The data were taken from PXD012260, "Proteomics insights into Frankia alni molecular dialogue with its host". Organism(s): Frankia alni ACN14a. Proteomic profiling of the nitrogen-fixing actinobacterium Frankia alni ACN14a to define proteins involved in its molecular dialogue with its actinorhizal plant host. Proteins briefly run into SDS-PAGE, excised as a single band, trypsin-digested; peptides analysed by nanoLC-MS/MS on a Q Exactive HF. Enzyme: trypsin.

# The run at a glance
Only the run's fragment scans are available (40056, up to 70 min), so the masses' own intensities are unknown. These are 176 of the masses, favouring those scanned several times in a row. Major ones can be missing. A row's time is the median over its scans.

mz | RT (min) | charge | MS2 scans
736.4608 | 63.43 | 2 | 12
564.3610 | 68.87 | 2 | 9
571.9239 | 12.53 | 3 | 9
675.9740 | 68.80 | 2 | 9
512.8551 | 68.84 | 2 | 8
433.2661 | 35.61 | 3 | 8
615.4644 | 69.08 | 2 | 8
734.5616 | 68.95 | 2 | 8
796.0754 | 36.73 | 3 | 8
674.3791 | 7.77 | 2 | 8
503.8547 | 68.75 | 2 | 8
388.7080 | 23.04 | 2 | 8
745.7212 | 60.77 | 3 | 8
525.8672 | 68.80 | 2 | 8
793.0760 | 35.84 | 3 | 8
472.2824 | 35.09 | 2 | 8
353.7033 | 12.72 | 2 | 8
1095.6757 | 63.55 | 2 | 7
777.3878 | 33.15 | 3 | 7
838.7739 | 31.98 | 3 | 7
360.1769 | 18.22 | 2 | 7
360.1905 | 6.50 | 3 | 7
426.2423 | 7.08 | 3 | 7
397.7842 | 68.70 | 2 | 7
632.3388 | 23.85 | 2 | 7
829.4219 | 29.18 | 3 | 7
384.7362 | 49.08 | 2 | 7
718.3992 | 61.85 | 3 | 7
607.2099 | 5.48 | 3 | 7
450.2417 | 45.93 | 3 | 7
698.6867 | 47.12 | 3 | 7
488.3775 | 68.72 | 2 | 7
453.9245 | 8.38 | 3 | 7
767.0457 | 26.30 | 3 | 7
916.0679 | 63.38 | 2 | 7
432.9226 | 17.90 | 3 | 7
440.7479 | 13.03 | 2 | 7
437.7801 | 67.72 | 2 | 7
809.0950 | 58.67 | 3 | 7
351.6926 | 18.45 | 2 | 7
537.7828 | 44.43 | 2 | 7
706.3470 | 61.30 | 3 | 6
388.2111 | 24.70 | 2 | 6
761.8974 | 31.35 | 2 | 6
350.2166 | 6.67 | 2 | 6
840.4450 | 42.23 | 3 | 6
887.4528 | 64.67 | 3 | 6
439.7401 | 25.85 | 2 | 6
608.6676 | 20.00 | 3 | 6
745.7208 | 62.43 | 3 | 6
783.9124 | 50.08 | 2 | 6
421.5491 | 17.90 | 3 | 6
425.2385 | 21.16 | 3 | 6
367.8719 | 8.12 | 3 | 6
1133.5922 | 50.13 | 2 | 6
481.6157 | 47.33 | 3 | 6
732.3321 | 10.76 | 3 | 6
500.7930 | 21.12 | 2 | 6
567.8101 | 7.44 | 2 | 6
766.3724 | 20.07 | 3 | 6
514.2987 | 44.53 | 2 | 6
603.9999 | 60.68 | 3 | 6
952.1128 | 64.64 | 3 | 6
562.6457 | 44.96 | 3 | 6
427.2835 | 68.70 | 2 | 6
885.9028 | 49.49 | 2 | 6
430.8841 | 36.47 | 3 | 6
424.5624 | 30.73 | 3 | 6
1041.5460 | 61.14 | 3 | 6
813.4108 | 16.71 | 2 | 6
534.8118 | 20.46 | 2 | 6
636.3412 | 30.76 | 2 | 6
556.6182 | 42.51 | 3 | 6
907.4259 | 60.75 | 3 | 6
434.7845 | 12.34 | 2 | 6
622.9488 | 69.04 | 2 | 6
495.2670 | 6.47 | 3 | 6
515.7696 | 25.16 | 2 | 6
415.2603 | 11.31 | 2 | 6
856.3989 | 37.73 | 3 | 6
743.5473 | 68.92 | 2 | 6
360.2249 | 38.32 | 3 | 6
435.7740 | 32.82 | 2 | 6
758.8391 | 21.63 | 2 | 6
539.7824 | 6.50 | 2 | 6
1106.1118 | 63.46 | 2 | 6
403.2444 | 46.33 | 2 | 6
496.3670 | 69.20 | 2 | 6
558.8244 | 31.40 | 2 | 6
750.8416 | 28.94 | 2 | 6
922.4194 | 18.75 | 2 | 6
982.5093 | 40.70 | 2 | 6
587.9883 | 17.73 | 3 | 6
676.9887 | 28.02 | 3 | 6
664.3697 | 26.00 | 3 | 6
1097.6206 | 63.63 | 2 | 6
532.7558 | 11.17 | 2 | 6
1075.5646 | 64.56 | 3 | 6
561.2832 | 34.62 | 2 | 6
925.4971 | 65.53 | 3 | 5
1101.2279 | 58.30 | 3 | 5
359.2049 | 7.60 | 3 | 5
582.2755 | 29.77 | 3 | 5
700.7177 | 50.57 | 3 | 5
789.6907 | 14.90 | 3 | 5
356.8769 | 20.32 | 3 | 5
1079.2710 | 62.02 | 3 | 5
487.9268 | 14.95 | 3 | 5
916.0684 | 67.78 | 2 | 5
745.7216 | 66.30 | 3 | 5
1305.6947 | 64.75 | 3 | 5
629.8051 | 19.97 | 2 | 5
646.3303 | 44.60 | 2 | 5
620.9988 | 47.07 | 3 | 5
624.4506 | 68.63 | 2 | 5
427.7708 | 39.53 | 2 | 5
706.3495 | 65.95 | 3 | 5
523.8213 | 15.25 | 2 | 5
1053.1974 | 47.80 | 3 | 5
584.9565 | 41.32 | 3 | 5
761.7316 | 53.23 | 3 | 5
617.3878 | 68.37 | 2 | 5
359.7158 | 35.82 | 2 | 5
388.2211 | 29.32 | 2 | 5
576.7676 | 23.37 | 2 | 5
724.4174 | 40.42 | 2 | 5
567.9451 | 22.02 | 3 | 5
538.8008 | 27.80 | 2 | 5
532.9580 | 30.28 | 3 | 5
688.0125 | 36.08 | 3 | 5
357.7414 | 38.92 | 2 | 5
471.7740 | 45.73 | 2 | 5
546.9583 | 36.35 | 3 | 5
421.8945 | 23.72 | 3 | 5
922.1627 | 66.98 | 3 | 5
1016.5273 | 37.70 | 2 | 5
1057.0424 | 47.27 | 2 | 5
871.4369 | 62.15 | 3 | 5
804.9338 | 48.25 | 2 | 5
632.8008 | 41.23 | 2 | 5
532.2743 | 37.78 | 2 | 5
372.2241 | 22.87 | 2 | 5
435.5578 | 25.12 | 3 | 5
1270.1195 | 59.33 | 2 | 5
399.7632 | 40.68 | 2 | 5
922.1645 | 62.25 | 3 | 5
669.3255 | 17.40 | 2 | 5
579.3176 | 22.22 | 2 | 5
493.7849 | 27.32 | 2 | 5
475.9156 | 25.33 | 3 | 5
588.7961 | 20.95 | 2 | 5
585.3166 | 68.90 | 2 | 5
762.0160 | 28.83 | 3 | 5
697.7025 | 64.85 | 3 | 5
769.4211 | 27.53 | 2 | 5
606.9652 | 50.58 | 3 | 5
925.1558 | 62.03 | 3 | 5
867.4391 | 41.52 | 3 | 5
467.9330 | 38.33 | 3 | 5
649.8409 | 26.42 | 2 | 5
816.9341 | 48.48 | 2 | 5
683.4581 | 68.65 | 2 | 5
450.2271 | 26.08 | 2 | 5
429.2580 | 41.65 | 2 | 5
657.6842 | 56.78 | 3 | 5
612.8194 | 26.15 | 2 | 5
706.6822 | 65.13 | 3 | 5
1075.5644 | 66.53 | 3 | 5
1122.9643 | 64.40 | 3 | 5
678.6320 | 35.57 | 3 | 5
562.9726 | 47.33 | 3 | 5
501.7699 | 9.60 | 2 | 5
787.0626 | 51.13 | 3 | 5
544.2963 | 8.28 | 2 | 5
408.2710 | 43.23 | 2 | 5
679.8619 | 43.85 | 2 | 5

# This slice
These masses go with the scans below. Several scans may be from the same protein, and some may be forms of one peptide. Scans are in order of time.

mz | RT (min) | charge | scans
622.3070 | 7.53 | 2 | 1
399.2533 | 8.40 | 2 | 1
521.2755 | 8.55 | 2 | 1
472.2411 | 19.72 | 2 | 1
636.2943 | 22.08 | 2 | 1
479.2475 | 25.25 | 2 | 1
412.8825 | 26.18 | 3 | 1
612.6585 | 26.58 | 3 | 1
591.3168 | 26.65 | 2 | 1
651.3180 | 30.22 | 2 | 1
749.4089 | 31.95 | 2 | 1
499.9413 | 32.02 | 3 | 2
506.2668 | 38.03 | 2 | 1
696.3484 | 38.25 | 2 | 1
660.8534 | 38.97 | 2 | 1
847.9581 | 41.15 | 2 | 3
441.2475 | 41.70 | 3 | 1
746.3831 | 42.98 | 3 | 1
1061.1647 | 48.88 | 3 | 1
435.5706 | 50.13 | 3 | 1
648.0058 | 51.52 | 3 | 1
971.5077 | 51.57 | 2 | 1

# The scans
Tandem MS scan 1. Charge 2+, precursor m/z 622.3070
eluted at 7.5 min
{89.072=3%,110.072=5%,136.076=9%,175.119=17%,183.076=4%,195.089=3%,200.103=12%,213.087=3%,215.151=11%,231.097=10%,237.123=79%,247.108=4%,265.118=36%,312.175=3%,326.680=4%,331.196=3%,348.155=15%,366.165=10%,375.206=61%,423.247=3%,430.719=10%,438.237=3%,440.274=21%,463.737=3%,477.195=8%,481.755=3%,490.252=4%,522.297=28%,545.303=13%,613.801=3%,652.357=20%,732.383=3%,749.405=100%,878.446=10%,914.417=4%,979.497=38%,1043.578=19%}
Peak annotations: 749.405 (y6) | 237.123 (a2) | 375.206 (y6(2+)) | 979.497 (y8) | 265.118 (b2) | 440.274 (y3) | 652.357 (y5) | 175.119 (y1) | 348.155 (b3-H2O) | 366.165 (b3) | 430.719 (y7-H2O(2+)) | 878.446 (y7) | 231.097 (int TE) | 136.076 (imm Y) | 477.195 (b4-H2O) | 110.072 (imm H) | 326.680 (y5(2+)) | 247.108 (b2-H2O) | 490.252 (y8(2+)) | 914.417 (b8-H2O) | 312.175 (y2) | 613.801 (parent-NH3(2+)) | 423.247 (y3-NH3) | 732.383 (y6-NH3) | 438.237 (int PPDK) | 213.087 (int PD)
Best hit: TYTEPPDKHR (99%)
Protein: Acyl-CoA thioesterase II (FRAAL3002, Q0RLF8)

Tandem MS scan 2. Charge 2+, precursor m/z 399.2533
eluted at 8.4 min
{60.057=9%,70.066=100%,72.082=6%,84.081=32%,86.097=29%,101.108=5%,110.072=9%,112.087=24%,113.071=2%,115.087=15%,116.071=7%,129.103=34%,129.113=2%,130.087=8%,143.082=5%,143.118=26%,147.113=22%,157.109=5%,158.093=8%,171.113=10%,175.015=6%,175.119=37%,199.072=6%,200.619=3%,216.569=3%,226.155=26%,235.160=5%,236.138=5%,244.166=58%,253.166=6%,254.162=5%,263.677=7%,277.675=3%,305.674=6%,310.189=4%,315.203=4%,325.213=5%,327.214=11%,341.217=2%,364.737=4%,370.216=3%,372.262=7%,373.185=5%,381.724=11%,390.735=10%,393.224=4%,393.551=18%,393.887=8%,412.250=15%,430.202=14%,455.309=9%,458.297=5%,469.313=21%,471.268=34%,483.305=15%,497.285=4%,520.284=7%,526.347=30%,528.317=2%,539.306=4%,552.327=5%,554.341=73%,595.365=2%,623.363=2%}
Peak annotations: 70.066 (imm P) | 554.341 (b6) | 244.166 (y2) | 129.103 (y1-H2O) | 84.081 (imm K-NH3) | 526.347 (a6) | 86.097 (imm L/I) | 226.155 (y2-H2O) | 143.118 (int VA-CO) | 112.087 (imm R-NH3) | 147.113 (y1) | 483.305 (b5) | 327.214 (b3) | 171.113 (int VA) | 455.309 (a5) | 130.087 (y1-NH3) | 72.082 (imm V) | 253.166 (b2-NH3) | 101.108 (imm K) | 315.203 (y3) | 310.189 (b3-NH3) | 277.675 (b6(2+)) | 528.317 (y6) | 129.113 (imm R)
Best hit: LRGGVAPK (99%)
Protein: Iron-sulfur cluster carrier protein (FRAAL6085, Q0RCW5)

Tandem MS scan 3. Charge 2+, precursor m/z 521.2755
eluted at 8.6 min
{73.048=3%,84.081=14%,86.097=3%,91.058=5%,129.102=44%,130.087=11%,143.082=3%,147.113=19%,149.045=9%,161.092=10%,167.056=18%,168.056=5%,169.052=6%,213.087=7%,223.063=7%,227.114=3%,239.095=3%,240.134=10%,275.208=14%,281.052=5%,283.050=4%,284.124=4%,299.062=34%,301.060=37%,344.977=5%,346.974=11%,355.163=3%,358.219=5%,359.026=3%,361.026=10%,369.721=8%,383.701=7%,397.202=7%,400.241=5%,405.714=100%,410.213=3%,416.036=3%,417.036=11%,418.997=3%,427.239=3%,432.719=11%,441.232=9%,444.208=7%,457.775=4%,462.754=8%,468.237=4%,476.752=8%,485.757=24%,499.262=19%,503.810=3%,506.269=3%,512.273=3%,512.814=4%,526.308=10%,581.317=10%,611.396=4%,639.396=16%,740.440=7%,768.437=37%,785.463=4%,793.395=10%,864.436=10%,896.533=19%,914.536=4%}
Peak annotations: 405.714 (b7(2+)) | 432.719 (b8-NH3(2+)) | 864.436 (b8-NH3) | 161.092 (y2) | 581.317 (b5-NH3) | 793.395 (b7-NH3) | 441.232 (b8(2+)) | 476.752 (b9(2+)) | 444.208 (y5) | 397.202 (b7-NH3(2+)) | 400.241 (b3) | 468.237 (b9-NH3(2+)) | 284.124 (int PDA) | 512.273 (parent-H2O(2+)) | 227.114 (b2-NH3) | 143.082 (y2-H2O) | 355.163 (int PDAA)
Best hit: SRRPTPDAAA (98%)
Protein: Acyl-CoA thioesterase II (FRAAL3002, Q0RLF8)
Likely co-fragmented peptide: GRNVVLEKK, charge 2, m/z 521.82; its peaks: 147.113 (y1) | 275.208 (y2) | 427.239 (b4) | 526.308 (b5) | 639.396 (b6) | 768.437 (b7) | 896.533 (b8)

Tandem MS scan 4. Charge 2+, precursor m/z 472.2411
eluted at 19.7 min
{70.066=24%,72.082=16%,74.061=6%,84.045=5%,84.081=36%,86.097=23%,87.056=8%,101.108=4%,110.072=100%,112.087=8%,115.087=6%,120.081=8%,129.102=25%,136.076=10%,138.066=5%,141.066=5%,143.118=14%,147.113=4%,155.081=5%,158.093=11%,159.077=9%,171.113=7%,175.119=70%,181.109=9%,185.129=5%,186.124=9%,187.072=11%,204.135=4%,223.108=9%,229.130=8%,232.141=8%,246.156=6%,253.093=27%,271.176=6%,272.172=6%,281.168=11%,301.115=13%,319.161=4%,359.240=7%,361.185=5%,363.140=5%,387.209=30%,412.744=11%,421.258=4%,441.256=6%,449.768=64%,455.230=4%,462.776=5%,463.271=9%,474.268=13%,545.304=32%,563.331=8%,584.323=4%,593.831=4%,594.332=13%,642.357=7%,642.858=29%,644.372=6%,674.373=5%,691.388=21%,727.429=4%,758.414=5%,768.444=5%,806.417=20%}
Peak annotations: 110.072 (imm H) | 175.119 (y1) | 253.093 (b2) | 86.097 (imm L/I) | 691.388 (y6) | 806.417 (y7) | 158.093 (y1-NH3) | 563.331 (y5) | 112.087 (imm R-NH3) | 120.081 (imm F) | 271.176 (y2-NH3) | 84.045 (imm Q-NH3) | 363.140 (b3-H2O)
Best hit: HDQGAFLR (99%)
Protein: DUF3291 domain-containing protein (FRAAL1903, Q0RPH8)
Likely co-fragmented peptide: GENVAIEGR, charge 2, m/z 472.74; its peaks: 187.072 (b2) | 232.141 (y2) | 301.115 (b3) | 361.185 (y3) | 474.268 (y4) | 545.304 (y5) | 644.372 (y6) | 758.414 (y7)

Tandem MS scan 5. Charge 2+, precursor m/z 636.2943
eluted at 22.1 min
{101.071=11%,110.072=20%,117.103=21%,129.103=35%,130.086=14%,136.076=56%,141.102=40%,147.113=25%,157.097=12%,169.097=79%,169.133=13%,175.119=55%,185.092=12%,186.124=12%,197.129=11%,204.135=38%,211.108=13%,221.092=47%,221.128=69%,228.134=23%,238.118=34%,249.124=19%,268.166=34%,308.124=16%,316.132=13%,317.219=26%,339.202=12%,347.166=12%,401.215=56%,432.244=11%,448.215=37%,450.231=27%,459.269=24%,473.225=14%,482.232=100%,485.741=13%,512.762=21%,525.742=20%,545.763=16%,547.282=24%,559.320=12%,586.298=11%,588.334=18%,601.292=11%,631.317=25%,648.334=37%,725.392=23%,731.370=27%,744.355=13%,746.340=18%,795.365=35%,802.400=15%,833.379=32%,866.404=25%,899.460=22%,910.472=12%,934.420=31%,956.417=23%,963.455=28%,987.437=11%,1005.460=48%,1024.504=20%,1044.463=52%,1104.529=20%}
Peak annotations: 482.232 (y9(2+)) | 136.076 (imm Y) | 175.119 (y1) | 221.092 (b2) | 448.215 (y4) | 648.334 (y6) | 795.365 (y7) | 963.455 (y9) | 731.370 (y7-CH4SO) | 450.231 (y9-CH4SO(2+)) | 866.404 (y8) | 547.282 (y5) | 899.460 (y9-CH4SO) | 525.742 (y10(2+)) | 308.124 (b3) | 802.400 (y8-CH4SO) | 473.225 (y9-H2O(2+)) | 316.132 (int PAM[Oxidation]) | 347.166 (y3)
Best hit: YGSPAM[Oxidation]TVTGDR picked at isotope +1 (90%)
Protein: Uncharacterized protein (FRAAL6597, Q0RBG6)
Likely co-fragmented peptide: TFNGQHGVDLGK, charge 2, m/z 636.82; its peaks: 147.113 (y1) | 204.135 (y2) | 249.124 (b2) | 317.219 (y3) | 432.244 (y4) | 588.334 (y6) | 725.392 (y7) | 910.472 (y9) | 956.417 (b9)

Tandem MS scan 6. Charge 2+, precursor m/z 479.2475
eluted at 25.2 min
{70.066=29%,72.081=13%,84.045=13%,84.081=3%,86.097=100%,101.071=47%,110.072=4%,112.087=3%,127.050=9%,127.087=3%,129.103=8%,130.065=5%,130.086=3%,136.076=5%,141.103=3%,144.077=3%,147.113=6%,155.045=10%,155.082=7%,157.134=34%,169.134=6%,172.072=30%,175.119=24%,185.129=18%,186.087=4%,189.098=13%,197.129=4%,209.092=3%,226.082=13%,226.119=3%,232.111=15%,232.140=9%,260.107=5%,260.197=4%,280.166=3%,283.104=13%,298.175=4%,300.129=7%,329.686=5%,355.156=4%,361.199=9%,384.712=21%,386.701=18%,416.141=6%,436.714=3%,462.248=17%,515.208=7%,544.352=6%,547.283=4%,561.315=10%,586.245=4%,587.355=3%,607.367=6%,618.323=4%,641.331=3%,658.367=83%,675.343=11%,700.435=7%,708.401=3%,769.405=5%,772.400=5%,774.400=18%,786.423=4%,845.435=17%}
Peak annotations: 658.367 (y5) | 101.071 (imm Q) | 172.072 (b2) | 70.066 (imm P) | 175.119 (y1) | 384.712 (y6-H2O(2+)) | 462.248 (y3) | 72.081 (imm V) | 283.104 (b3-NH3) | 84.045 (imm Q-NH3) | 561.315 (y4) | 155.045 (b2-NH3) | 361.199 (y2) | 300.129 (b3) | 329.686 (y5(2+)) | 769.405 (y6-NH3) | 786.423 (y6) | 298.175 (int PVT) | 112.087 (imm R-NH3) | 144.077 (a2) | 280.166 (int PVT-H2O)
Best hit: GNQPVTWR (99%)
Protein: Iron-sulfur cluster carrier protein (FRAAL6085, Q0RCW5)

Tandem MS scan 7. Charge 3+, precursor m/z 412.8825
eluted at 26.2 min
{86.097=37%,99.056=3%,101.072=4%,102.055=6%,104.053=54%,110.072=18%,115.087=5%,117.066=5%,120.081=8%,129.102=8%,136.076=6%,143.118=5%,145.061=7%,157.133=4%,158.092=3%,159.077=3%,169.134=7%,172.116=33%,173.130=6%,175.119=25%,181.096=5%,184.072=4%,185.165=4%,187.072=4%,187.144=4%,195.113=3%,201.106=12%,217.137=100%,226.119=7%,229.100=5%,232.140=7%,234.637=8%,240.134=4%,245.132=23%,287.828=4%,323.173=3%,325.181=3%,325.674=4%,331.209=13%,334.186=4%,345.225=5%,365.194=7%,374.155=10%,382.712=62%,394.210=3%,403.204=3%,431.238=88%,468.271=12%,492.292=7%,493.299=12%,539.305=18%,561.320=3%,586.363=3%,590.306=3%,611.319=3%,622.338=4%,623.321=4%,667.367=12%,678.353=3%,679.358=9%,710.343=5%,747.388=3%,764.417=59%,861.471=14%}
Peak annotations: 217.137 (a2) | 431.238 (y8(2+)) | 382.712 (y7(2+)) | 764.417 (y7) | 104.053 (imm M) | 86.097 (imm L/I) | 175.119 (y1) | 245.132 (b2) | 539.305 (y5) | 110.072 (imm H) | 861.471 (y8) | 331.209 (y3) | 201.106 (int MP-CO) | 468.271 (y4) | 667.367 (y6) | 234.637 (y4(2+)) | 365.194 (int AHGV) | 226.119 (int PQ) | 229.100 (int MP) | 325.674 (y6-NH3(2+)) | 287.828 (y8(3+)) | 334.186 (y6(2+)) | 101.072 (imm Q) | 195.113 (int PP) | 323.173 (int PPQ) | 590.306 (int PQAHGV) | 747.388 (y7-NH3) | 394.210 (int PPQA) | 158.092 (y1-NH3)
Best hit: MIMPPQAHGVR (99%)
Protein: Iron-sulfur cluster carrier protein (FRAAL6085, Q0RCW5)

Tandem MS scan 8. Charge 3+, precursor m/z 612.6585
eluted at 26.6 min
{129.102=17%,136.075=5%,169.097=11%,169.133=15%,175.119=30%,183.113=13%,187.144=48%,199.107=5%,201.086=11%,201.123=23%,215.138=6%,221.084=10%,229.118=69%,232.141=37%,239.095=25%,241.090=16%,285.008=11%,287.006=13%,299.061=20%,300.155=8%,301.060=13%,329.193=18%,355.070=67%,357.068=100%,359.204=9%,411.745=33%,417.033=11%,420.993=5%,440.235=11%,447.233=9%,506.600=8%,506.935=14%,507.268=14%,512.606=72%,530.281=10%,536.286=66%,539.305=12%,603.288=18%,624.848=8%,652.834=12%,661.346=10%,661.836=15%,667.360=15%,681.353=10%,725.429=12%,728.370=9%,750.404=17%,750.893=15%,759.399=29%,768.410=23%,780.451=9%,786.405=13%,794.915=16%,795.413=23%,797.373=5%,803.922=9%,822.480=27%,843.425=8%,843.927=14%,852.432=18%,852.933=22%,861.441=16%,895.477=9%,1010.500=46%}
Peak annotations: 512.606 (y13(3+)) | 229.118 (b2) | 536.286 (y14(3+)) | 232.141 (y2) | 175.119 (y1) | 759.399 (y13-H2O(2+)) | 768.410 (y13(2+)) | 201.123 (a2) | 795.413 (y14-NH3(2+)) | 852.933 (y15-NH3(2+)) | 852.432 (y15-H2O(2+)) | 861.441 (y15(2+)) | 794.915 (y14-H2O(2+)) | 661.836 (y11-NH3(2+)) | 661.346 (y11-H2O(2+)) | 803.922 (y14(2+)) | 300.155 (b3)
Best hit: LDAPVTLHVDRDRDGR picked at isotope +1 (70%)
Protein: Acyl-CoA thioesterase II (FRAAL3002, Q0RLF8), if the peptide is right

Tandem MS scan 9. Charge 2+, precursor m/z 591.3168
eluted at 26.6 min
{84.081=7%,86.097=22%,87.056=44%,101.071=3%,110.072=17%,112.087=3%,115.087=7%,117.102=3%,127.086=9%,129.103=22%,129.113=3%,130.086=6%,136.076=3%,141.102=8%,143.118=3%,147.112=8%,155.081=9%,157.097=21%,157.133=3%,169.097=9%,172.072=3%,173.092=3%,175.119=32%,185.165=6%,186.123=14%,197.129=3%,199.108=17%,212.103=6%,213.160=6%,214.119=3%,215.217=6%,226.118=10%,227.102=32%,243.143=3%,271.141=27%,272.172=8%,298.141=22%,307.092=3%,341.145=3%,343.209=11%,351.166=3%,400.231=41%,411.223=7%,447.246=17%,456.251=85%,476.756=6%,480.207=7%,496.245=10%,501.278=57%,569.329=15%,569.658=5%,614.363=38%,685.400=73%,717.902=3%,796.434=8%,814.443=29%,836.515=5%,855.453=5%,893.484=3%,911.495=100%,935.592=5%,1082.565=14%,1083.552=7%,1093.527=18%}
Peak annotations: 911.495 (y9) | 456.251 (y9(2+)) | 685.400 (y7) | 501.278 (y5) | 87.056 (imm N) | 400.231 (y4) | 614.363 (y6) | 227.102 (int PE) | 175.119 (y1) | 814.443 (y8) | 271.141 (b3) | 129.103 (a2) | 298.141 (int PEA) | 86.097 (imm L/I) | 157.097 (b2) | 199.108 (int PE-CO) | 447.246 (y9-H2O(2+)) | 1082.565 (y11) | 343.209 (y3) | 226.118 (int GPA) | 169.097 (int PA) | 155.081 (int GP) | 127.086 (int GP-CO) | 796.434 (y8-H2O) | 141.102 (int PA-CO) | 480.207 (b5-NH3) | 411.223 (int PEAL) | 212.103 (int NP) | 351.166 (b4-NH3) | 243.143 (a3) | 341.145 (int NPE) | 112.087 (imm R-NH3) | 129.113 (imm R) | 172.072 (int GN) | 893.484 (y9-H2O)
Best hit: VGNPEALTGPAR (99%)
Protein: AAA+ ATPase domain-containing protein (FRAAL0246, Q0RU21)

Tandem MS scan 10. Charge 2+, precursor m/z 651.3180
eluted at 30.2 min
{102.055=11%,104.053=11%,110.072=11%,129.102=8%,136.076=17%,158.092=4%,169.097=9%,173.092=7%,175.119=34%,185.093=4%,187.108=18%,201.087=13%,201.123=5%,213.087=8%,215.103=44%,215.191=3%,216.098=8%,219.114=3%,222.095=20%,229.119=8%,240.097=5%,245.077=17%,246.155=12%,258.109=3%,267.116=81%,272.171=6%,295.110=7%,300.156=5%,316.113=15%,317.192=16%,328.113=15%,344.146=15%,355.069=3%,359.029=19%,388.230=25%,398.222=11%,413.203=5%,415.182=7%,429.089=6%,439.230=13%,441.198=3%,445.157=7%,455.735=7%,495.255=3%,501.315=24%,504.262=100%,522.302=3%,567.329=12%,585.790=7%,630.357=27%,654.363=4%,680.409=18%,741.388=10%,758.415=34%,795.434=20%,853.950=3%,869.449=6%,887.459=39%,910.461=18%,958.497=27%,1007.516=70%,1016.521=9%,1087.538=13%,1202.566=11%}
Peak annotations: 215.103 (b2) | 887.459 (y8) | 175.119 (y1) | 758.415 (y7) | 958.497 (y9) | 630.357 (y6) | 388.230 (y4) | 501.315 (y5) | 187.108 (a2) | 317.192 (y3) | 316.113 (int DEA) | 344.146 (b3) | 1087.538 (y10) | 246.155 (y2) | 102.055 (imm E) | 1202.566 (y11) | 741.388 (y7-NH3) | 415.182 (b4) | 445.157 (int DEAE) | 869.449 (y8-H2O) | 158.092 (y1-NH3)
Best hit: VDEAEQELAAAR (99%)
Protein: AAA+ ATPase domain-containing protein (FRAAL0246, Q0RU21)

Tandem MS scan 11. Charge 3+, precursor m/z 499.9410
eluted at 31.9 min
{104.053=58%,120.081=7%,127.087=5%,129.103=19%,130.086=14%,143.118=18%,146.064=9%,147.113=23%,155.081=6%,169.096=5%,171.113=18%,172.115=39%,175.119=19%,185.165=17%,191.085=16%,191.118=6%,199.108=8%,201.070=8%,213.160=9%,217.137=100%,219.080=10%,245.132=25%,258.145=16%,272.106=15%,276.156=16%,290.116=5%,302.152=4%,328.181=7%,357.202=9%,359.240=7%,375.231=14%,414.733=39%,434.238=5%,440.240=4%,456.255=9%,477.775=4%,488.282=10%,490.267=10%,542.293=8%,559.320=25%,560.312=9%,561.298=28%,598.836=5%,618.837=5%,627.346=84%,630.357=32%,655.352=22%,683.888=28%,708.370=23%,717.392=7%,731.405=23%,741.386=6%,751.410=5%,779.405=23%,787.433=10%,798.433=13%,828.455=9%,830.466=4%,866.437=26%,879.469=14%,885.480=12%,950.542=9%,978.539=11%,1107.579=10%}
Peak annotations: 217.137 (a2) | 627.346 (y11(2+)) | 104.053 (imm M) | 683.888 (y12(2+)) | 245.132 (b2) | 147.113 (y1) | 129.103 (y1-H2O) | 276.156 (y2) | 258.145 (y2-H2O) | 130.086 (y1-NH3) | 798.433 (y7) | 456.255 (int GIER) | 542.293 (y9(2+)) | 598.836 (y10(2+)) | 618.837 (y11-NH3(2+)) | 302.152 (b3) | 477.775 (y8(2+))
Best hit: MLGIERPPTQVEK (99%)
Protein: Iron-sulfur cluster carrier protein (FRAAL6085, Q0RCW5)
Likely co-fragmented peptide: MSAFADTVR, charge 2, m/z 499.24; its peaks: 175.119 (y1) | 219.080 (b2) | 290.116 (b3) | 561.298 (y5) | 708.370 (y6) | 779.405 (y7) | 866.437 (y8)

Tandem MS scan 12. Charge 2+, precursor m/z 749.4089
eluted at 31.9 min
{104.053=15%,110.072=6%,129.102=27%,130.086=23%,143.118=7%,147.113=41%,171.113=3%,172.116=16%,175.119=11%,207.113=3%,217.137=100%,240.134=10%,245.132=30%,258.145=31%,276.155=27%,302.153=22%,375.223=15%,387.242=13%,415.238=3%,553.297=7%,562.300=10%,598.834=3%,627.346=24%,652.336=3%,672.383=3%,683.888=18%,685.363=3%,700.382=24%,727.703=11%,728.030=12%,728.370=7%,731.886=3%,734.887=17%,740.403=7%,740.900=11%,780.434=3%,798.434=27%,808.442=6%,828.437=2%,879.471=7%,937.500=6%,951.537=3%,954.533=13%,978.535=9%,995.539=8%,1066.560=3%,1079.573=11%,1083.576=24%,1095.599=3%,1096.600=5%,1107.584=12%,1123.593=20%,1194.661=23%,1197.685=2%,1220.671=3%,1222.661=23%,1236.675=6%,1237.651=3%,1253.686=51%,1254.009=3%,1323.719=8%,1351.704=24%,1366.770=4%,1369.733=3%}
The same neutral mass as scan 11, in a different charge state and at about the same time. The peaks in common include that scan's b2, b3, y1, y2, y7, y10(2+), y11(2+) and y12(2+).
Peak annotations: 217.137 (a2) | 1253.686 (y11) | 147.113 (y1) | 258.145 (y2-H2O) | 245.132 (b2) | 798.434 (y7) | 276.155 (y2) | 129.102 (y1-H2O) | 1083.576 (y9) | 627.346 (y11(2+)) | 1351.704 (b12) | 700.382 (b6) | 1222.661 (b11) | 1194.661 (a11) | 130.086 (y1-NH3) | 302.153 (b3) | 1123.593 (b10) | 683.888 (y12(2+)) | 375.223 (y3) | 104.053 (imm M) | 387.242 (a4) | 954.533 (y8) | 740.900 (parent-NH3(2+)) | 562.300 (b10(2+)) | 995.539 (b9) | 143.118 (int LG-CO) | 553.297 (b10-H2O(2+)) | 740.403 (parent-H2O(2+)) | 1366.770 (y12) | 1095.599 (a10) | 415.238 (b4) | 1066.560 (y9-NH3) | 598.834 (y10(2+)) | 171.113 (int LG) | 672.383 (a6)
Best hit: MLGIERPPTQVEK (99%)
Protein: Iron-sulfur cluster carrier protein (FRAAL6085, Q0RCW5)

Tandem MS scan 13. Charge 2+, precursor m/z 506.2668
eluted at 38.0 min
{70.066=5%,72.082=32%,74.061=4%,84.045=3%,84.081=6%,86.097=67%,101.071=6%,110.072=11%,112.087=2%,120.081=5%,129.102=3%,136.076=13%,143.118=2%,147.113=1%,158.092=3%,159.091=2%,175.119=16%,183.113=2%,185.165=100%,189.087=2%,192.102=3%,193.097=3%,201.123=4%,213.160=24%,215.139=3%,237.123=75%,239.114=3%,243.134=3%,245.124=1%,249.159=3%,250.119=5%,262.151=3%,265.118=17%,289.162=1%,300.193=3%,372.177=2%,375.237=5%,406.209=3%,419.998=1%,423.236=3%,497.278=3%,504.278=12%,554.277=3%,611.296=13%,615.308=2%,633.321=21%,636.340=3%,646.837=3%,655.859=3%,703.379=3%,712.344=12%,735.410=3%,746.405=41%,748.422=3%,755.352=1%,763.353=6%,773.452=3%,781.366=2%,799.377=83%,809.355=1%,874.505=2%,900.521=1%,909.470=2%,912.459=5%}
Peak annotations: 185.165 (a2) | 799.377 (y7) | 86.097 (imm L/I) | 72.082 (imm V) | 213.160 (b2) | 175.119 (y1) | 611.296 (y5) | 712.344 (y6) | 120.081 (imm F) | 912.459 (y8) | 201.123 (int IS) | 74.061 (imm T) | 423.236 (y3) | 158.092 (y1-NH3) | 406.209 (y3-NH3) | 300.193 (b3) | 554.277 (y4) | 183.113 (int IS-H2O) | 781.366 (y7-H2O) | 112.087 (imm R-NH3) | 189.087 (int ST)
Best hit: VISTGMFTR (99%)
Protein: Iron-sulfur cluster carrier protein (FRAAL6085, Q0RCW5)
Likely co-fragmented peptide: TYLEELSR, charge 2, m/z 505.76; its peaks: 262.151 (y2) | 265.118 (b2) | 375.237 (y3) | 504.278 (y4) | 633.321 (y5) | 746.405 (y6) | 909.470 (y7)

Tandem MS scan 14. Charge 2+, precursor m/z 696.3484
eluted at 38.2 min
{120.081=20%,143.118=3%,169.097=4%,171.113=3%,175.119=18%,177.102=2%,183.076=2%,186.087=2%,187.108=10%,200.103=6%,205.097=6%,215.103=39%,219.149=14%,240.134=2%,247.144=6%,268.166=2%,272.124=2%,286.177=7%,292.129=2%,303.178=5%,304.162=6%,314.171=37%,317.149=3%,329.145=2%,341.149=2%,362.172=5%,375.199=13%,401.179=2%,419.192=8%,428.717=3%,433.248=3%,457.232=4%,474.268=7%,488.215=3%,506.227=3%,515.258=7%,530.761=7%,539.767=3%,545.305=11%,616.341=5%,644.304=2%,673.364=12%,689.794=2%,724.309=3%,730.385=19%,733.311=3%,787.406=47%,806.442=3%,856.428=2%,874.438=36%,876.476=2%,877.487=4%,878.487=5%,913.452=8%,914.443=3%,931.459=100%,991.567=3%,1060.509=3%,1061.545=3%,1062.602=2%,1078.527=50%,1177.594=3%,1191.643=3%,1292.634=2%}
Peak annotations: 931.459 (y11) | 1078.527 (y12) | 787.406 (y9) | 215.103 (b2) | 314.171 (b3) | 874.438 (y10) | 120.081 (imm F) | 730.385 (y8) | 175.119 (y1) | 219.149 (int VF-CO) | 375.199 (y3) | 673.364 (y7) | 545.305 (y5) | 187.108 (a2) | 419.192 (int DVFG) | 913.452 (y11-H2O) | 474.268 (y4) | 286.177 (a3) | 530.761 (y12-H2O(2+)) | 247.144 (int VF) | 200.103 (int GAA) | 304.162 (y2) | 205.097 (int FG) | 616.341 (y6) | 362.172 (int DVF) | 1177.594 (y13) | 539.767 (y12(2+)) | 1060.509 (y12-H2O) | 171.113 (int AV) | 143.118 (int AV-CO) | 428.717 (y10-H2O(2+)) | 186.087 (int GGA) | 856.428 (y10-H2O) | 1292.634 (y14) | 644.304 (b7-H2O) | 177.102 (int FG-CO) | 292.129 (int FGS)
Best hit: VDVFGSGGGAAVAER (99%)
Protein: Iron-sulfur cluster carrier protein (FRAAL6085, Q0RCW5)

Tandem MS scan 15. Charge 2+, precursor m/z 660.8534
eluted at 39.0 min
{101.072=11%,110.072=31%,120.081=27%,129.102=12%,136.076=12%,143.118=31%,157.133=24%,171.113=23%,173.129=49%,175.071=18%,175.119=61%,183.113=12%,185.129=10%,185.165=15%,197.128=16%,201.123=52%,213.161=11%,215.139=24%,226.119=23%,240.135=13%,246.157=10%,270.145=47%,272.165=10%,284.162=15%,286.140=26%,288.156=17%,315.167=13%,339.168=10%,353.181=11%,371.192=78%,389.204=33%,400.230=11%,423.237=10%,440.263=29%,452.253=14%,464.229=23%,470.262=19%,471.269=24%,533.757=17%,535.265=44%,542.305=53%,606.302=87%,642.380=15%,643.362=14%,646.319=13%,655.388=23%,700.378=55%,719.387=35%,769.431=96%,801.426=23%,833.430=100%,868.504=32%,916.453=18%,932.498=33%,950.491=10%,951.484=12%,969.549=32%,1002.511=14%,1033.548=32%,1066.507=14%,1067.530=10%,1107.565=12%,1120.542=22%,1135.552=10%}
Peak annotations: 833.430 (y8) | 769.431 (y8-CH4SO) | 606.302 (y6) | 371.192 (b4-H2O) | 175.119 (y1) | 542.305 (y6-CH4SO) | 270.145 (b3-H2O) | 535.265 (y5) | 719.387 (y7) | 932.498 (y9) | 389.204 (b4) | 868.504 (y9-CH4SO) | 969.549 (y10-CH4SO) | 1033.548 (y10) | 471.269 (y5-CH4SO) | 464.229 (y4) | 655.388 (y7-CH4SO) | 470.262 (b5-H2O) | 175.071 (b2) | 288.156 (b3) | 315.167 (int TVN) | 400.230 (y4-CH4SO) | 246.157 (y2)
Best hit: SSITVNLAAAM[Oxidation]AR (99%)
Protein: Iron-sulfur cluster carrier protein (FRAAL6085, Q0RCW5)

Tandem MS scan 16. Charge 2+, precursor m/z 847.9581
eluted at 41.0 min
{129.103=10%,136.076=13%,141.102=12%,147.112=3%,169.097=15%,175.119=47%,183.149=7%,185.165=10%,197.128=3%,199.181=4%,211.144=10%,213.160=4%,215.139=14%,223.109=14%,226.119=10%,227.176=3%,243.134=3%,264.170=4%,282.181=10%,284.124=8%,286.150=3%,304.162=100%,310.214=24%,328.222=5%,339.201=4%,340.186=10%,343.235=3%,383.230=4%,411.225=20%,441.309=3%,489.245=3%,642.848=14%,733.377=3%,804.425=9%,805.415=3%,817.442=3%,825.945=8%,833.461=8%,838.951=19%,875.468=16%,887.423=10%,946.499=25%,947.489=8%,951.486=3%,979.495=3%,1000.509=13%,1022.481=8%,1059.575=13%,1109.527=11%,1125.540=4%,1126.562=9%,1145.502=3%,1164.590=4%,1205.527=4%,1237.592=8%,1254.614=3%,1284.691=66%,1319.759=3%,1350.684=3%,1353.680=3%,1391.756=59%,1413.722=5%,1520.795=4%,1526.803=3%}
Peak annotations: 304.162 (y2) | 1284.691 (y12) | 1391.756 (b14) | 175.119 (y1) | 946.499 (y9) | 411.225 (b4) | 838.951 (parent-H2O(2+)) | 875.468 (y8) | 169.097 (b2) | 642.848 (y12(2+)) | 215.139 (int LE-CO) | 1059.575 (y10) | 141.102 (a2) | 282.181 (b3) | 226.119 (int PQ) | 340.186 (int PLE) | 211.144 (int PL) | 804.425 (y7) | 183.149 (int PL-CO) | 1413.722 (y13) | 339.201 (int PQI) | 383.230 (a4) | 264.170 (b3-H2O) | 1520.795 (b15) | 1526.803 (y14) | 243.134 (int LE) | 733.377 (y6) | 286.150 (y2-H2O)
Best hit: APLEPQIAAAQTTVER (99%)
Protein: AAA+ ATPase domain-containing protein (FRAAL0246, Q0RU21)

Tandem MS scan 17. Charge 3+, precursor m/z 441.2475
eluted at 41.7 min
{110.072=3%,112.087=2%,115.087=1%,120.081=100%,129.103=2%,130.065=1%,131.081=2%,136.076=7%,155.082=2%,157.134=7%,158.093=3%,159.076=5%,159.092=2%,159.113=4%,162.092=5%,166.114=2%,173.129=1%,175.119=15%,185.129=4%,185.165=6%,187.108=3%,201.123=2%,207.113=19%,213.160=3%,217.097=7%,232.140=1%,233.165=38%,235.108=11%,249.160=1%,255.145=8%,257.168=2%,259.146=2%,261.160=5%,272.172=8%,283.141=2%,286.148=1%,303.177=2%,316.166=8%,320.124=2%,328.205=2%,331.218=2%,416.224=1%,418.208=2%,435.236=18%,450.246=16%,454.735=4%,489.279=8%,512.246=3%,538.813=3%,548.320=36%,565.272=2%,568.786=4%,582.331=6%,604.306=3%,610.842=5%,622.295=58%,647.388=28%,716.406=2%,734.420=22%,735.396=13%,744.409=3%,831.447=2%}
Peak annotations: 120.081 (imm F) | 175.119 (y1) | 489.279 (y8(2+)) | 582.331 (y10(2+)) | 610.842 (y11(2+)) | 159.076 (b2) | 158.093 (y1-NH3) | 538.813 (y9(2+)) | 112.087 (imm R-NH3) | 131.081 (a2) | 331.218 (y2) | 166.114 (y2(2+))
Best hit: TGSVGFLSELRR (99%)
Protein: AAA+ ATPase domain-containing protein (FRAAL0246, Q0RU21)

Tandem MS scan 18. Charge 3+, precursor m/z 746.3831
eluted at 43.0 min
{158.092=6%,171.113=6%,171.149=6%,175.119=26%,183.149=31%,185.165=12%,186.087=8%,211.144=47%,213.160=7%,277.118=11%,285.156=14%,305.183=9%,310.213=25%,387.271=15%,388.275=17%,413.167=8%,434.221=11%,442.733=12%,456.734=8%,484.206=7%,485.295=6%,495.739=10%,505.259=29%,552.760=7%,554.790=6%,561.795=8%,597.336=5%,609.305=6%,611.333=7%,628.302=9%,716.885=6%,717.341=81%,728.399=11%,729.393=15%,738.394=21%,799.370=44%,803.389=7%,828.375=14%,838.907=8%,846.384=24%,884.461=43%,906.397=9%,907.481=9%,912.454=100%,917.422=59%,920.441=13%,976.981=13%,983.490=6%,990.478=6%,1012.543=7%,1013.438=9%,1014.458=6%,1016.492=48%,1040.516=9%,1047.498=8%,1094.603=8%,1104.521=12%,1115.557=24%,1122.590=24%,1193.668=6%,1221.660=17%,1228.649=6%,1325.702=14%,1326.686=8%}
Peak annotations: 912.454 (b9) | 717.341 (y7) | 917.422 (y9) | 1016.492 (y10) | 211.144 (int LP) | 799.370 (b8) | 884.461 (a9) | 183.149 (int LP-CO) | 505.259 (y5) | 310.213 (int PLV) | 846.384 (y8) | 1115.557 (y11) | 1122.590 (b11) | 1221.660 (b12) | 1325.702 (y13) | 285.156 (int NGL) | 828.375 (y8-H2O) | 185.165 (int LV-CO) | 434.221 (y4) | 305.183 (y3) | 628.302 (b6) | 1094.603 (a11) | 561.795 (b11(2+)) | 413.167 (int AEPD) | 456.734 (b9(2+)) | 484.206 (int PDAEA) | 213.160 (int LV) | 611.333 (b12(2+)) | 171.113 (int GL) | 1228.649 (y12) | 1193.668 (a12)
Best hit: LREGGDNGLPLVVAEPDAEASK (99%)
Protein: Iron-sulfur cluster carrier protein (FRAAL6085, Q0RCW5)

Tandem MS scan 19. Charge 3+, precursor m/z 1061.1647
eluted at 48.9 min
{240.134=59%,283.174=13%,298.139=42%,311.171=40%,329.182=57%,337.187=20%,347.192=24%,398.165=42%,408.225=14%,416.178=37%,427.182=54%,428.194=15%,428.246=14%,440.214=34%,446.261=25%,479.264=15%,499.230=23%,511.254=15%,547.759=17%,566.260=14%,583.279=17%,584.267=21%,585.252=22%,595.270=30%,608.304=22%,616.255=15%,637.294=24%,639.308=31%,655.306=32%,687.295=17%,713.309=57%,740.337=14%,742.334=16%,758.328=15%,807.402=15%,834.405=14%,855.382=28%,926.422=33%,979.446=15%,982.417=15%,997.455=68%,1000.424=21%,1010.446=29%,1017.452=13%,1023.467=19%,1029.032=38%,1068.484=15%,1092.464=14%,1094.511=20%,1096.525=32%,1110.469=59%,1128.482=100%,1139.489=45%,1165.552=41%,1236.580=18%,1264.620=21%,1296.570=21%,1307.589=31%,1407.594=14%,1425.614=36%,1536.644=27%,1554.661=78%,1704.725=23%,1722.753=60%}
Peak annotations: nothing assigned
Best hit: no confident match

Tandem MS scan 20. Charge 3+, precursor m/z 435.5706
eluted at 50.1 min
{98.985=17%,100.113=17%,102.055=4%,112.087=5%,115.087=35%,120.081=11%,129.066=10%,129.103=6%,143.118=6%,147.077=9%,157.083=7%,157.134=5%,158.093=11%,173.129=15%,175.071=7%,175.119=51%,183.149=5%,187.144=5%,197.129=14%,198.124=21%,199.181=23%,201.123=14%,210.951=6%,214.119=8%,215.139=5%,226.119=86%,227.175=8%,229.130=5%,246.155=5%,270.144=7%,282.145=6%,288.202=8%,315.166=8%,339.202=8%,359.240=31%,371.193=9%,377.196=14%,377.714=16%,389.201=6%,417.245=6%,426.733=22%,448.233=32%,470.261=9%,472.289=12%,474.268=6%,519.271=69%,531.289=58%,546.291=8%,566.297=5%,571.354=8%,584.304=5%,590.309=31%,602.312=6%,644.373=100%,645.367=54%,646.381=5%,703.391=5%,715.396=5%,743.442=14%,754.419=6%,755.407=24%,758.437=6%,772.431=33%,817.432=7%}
Relative to scan 15, this peptide measures about 16.00 Da lighter. Shared peaks include that scan's b2, b4, y1 and y2. Moved by the same mass: scan 15's y4 to 448.233, y5 to 519.271, y6 to 590.309, y7 to 703.391, y8 to 817.432.
Peak annotations: 519.271 (y5) | 175.119 (y1) | 448.233 (y4) | 590.309 (y6) | 377.196 (y3) | 158.093 (y1-NH3) | 147.077 (a2) | 371.193 (b4-H2O) | 470.261 (b5-H2O) | 315.166 (int TVN) | 214.119 (int AAA) | 175.071 (b2) | 817.432 (y8) | 270.144 (b3-H2O) | 389.201 (b4) | 602.312 (b6) | 715.396 (b7) | 246.155 (y2) | 229.130 (y2-NH3) | 584.304 (b6-H2O) | 703.391 (y7) | 112.087 (imm R-NH3)
Best hit: SSITVNLAAAMAR (99%)
Protein: Iron-sulfur cluster carrier protein (FRAAL6085, Q0RCW5)

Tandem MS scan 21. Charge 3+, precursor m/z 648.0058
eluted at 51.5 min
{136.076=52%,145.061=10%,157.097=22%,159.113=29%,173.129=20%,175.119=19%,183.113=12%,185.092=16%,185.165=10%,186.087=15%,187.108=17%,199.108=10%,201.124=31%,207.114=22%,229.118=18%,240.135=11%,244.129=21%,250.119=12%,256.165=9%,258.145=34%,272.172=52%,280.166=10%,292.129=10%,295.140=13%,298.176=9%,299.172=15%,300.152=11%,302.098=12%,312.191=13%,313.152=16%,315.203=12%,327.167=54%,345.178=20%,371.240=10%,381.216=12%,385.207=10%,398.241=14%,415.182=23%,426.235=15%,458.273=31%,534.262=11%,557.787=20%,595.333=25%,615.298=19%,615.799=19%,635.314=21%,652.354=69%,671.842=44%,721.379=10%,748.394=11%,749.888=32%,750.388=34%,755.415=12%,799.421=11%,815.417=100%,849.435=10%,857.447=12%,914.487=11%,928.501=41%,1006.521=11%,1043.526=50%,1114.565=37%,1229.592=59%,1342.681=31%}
Peak annotations: 815.417 (y7) | 652.354 (y6) | 1229.592 (y11) | 327.167 (b4-H2O) | 136.076 (imm Y) | 272.172 (y2) | 1043.526 (y9) | 671.842 (y12(2+)) | 928.501 (y8) | 1114.565 (y10) | 750.388 (y14(2+) M+1) | 258.145 (b3) | 749.888 (y14(2+)) | 1342.681 (y12) | 458.273 (y4) | 201.124 (int LS) | 159.113 (int SV-CO) | 595.333 (y5) | 415.182 (int LDAD) | 157.097 (int VG) | 244.129 (int SVG) | 173.129 (int LS-CO) | 557.787 (y10(2+)) | 345.178 (b4) | 615.799 (y11(2+) M+1) | 615.298 (y11(2+)) | 175.119 (y1) | 229.118 (int LD) | 187.108 (int SV) | 426.235 (b5-H2O) | 302.098 (int DAD) | 183.113 (int LS-H2O) | 240.135 (b3-H2O) | 799.421 (y15(2+)) | 721.379 (y13(2+)) | 145.061 (b2) | 385.207 (int GVLD) | 371.240 (y3) | 256.165 (int VGV)
Best hit: SGLSVGVLDADIYGHSVPR (99%)
Protein: Iron-sulfur cluster carrier protein (FRAAL6085, Q0RCW5)

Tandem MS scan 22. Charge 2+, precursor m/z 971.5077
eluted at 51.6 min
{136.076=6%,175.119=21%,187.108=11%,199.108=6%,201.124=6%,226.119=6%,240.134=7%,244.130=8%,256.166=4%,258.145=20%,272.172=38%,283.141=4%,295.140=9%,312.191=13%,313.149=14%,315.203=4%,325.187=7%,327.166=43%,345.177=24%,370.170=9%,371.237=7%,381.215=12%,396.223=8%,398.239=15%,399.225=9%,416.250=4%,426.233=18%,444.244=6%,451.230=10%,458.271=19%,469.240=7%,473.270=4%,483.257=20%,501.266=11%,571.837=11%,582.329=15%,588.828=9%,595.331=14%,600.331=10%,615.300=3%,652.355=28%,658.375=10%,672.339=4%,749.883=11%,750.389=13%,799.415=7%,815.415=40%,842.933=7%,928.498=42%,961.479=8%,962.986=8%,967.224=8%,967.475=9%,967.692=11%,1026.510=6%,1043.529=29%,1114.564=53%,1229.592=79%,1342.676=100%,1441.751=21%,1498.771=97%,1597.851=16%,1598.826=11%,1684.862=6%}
Same neutral mass as scan 21, in a different charge state and at about the same time. Recurring here: scan 21's y8, y9, y10, y11, y11(2+), y12, y14(2+) and y15(2+).
Peak annotations: 1342.676 (y12) | 1498.771 (y14) | 1229.592 (y11) | 1114.564 (y10) | 327.166 (b4-H2O) | 928.498 (y8) | 815.415 (y7) | 272.172 (y2) | 1043.529 (y9) | 652.355 (y6) | 345.177 (b4) | 1441.751 (y13) | 175.119 (y1) | 258.145 (b3) | 483.257 (b6-H2O) | 458.271 (y4) | 426.233 (b5-H2O) | 1597.851 (y15) | 582.329 (b7-H2O) | 595.331 (y5) | 750.389 (y14(2+) M+1) | 187.108 (int SV) | 749.883 (y14(2+)) | 501.266 (b6) | 600.331 (b7) | 399.225 (int VLDA) | 244.130 (int SVG) | 962.986 (parent-NH3(2+)) | 842.933 (y16(2+)) | 371.237 (y3) | 799.415 (y15(2+)) | 240.134 (b3-H2O) | 201.124 (int LS) | 136.076 (imm Y) | 1026.510 (y9-NH3) | 1684.862 (y16) | 444.244 (b5) | 226.119 (int SVG-H2O) | 473.270 (a6) | 416.250 (a5) | 256.166 (int VGV) | 615.300 (y11(2+))
Best hit: SGLSVGVLDADIYGHSVPR (99%)
Protein: Iron-sulfur cluster carrier protein (FRAAL6085, Q0RCW5)

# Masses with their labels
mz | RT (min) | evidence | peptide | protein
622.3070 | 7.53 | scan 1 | TYTEPPDKHR | Acyl-CoA thioesterase II (Q0RLF8)
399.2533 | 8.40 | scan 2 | LRGGVAPK | Iron-sulfur cluster carrier protein (Q0RCW5)
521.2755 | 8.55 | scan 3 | SRRPTPDAAA | Acyl-CoA thioesterase II (Q0RLF8)
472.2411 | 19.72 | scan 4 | HDQGAFLR | DUF3291 domain-containing protein (Q0RPH8)
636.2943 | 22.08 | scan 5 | YGSPAM[Oxidation]TVTGDR picked at isotope +1 | Uncharacterized protein (Q0RBG6)
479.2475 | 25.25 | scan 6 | GNQPVTWR | Iron-sulfur cluster carrier protein (Q0RCW5)
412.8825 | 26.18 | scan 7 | MIMPPQAHGVR | Iron-sulfur cluster carrier protein (Q0RCW5)
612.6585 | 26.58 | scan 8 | LDAPVTLHVDRDRDGR picked at isotope +1 (uncertain) | Acyl-CoA thioesterase II (Q0RLF8), if the peptide is right
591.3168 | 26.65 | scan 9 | VGNPEALTGPAR | AAA+ ATPase domain-containing protein (Q0RU21)
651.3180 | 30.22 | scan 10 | VDEAEQELAAAR | AAA+ ATPase domain-containing protein (Q0RU21)
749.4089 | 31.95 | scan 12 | MLGIERPPTQVEK | Iron-sulfur cluster carrier protein (Q0RCW5)
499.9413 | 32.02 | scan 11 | MLGIERPPTQVEK | Iron-sulfur cluster carrier protein (Q0RCW5)
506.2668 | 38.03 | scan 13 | VISTGMFTR | Iron-sulfur cluster carrier protein (Q0RCW5)
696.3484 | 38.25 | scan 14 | VDVFGSGGGAAVAER | Iron-sulfur cluster carrier protein (Q0RCW5)
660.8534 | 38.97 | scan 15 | SSITVNLAAAM[Oxidation]AR | Iron-sulfur cluster carrier protein (Q0RCW5)
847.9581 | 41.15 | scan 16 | APLEPQIAAAQTTVER | AAA+ ATPase domain-containing protein (Q0RU21)
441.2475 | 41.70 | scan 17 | TGSVGFLSELRR | AAA+ ATPase domain-containing protein (Q0RU21)
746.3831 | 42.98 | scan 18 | LREGGDNGLPLVVAEPDAEASK | Iron-sulfur cluster carrier protein (Q0RCW5)
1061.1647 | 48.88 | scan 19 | unknown | -
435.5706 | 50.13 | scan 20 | SSITVNLAAAMAR | Iron-sulfur cluster carrier protein (Q0RCW5)
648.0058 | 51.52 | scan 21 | SGLSVGVLDADIYGHSVPR | Iron-sulfur cluster carrier protein (Q0RCW5)
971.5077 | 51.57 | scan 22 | SGLSVGVLDADIYGHSVPR | Iron-sulfur cluster carrier protein (Q0RCW5)

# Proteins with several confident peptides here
- Scans 1 and 3: 2 peptides of Acyl-CoA thioesterase II (FRAAL3002, Q0RLF8). These scans cover residues 129-138 and 262-271 of its 271 residues. Scan 8 may belong here too.
- Scans 2, 6, 7, 11, 12, 13, 14, 15, 18, 20, 21 and 22: 9 peptides of Iron-sulfur cluster carrier protein (FRAAL6085, Q0RCW5). These scans cover residues 97-104, 130-202, 296-310 and 331-352 of its 380 residues.
- Scans 9, 10, 16 and 17: 4 peptides of AAA+ ATPase domain-containing protein (FRAAL0246, Q0RU21). These scans cover residues 389-400, 476-491, 544-555 and 921-932 of its 996 residues.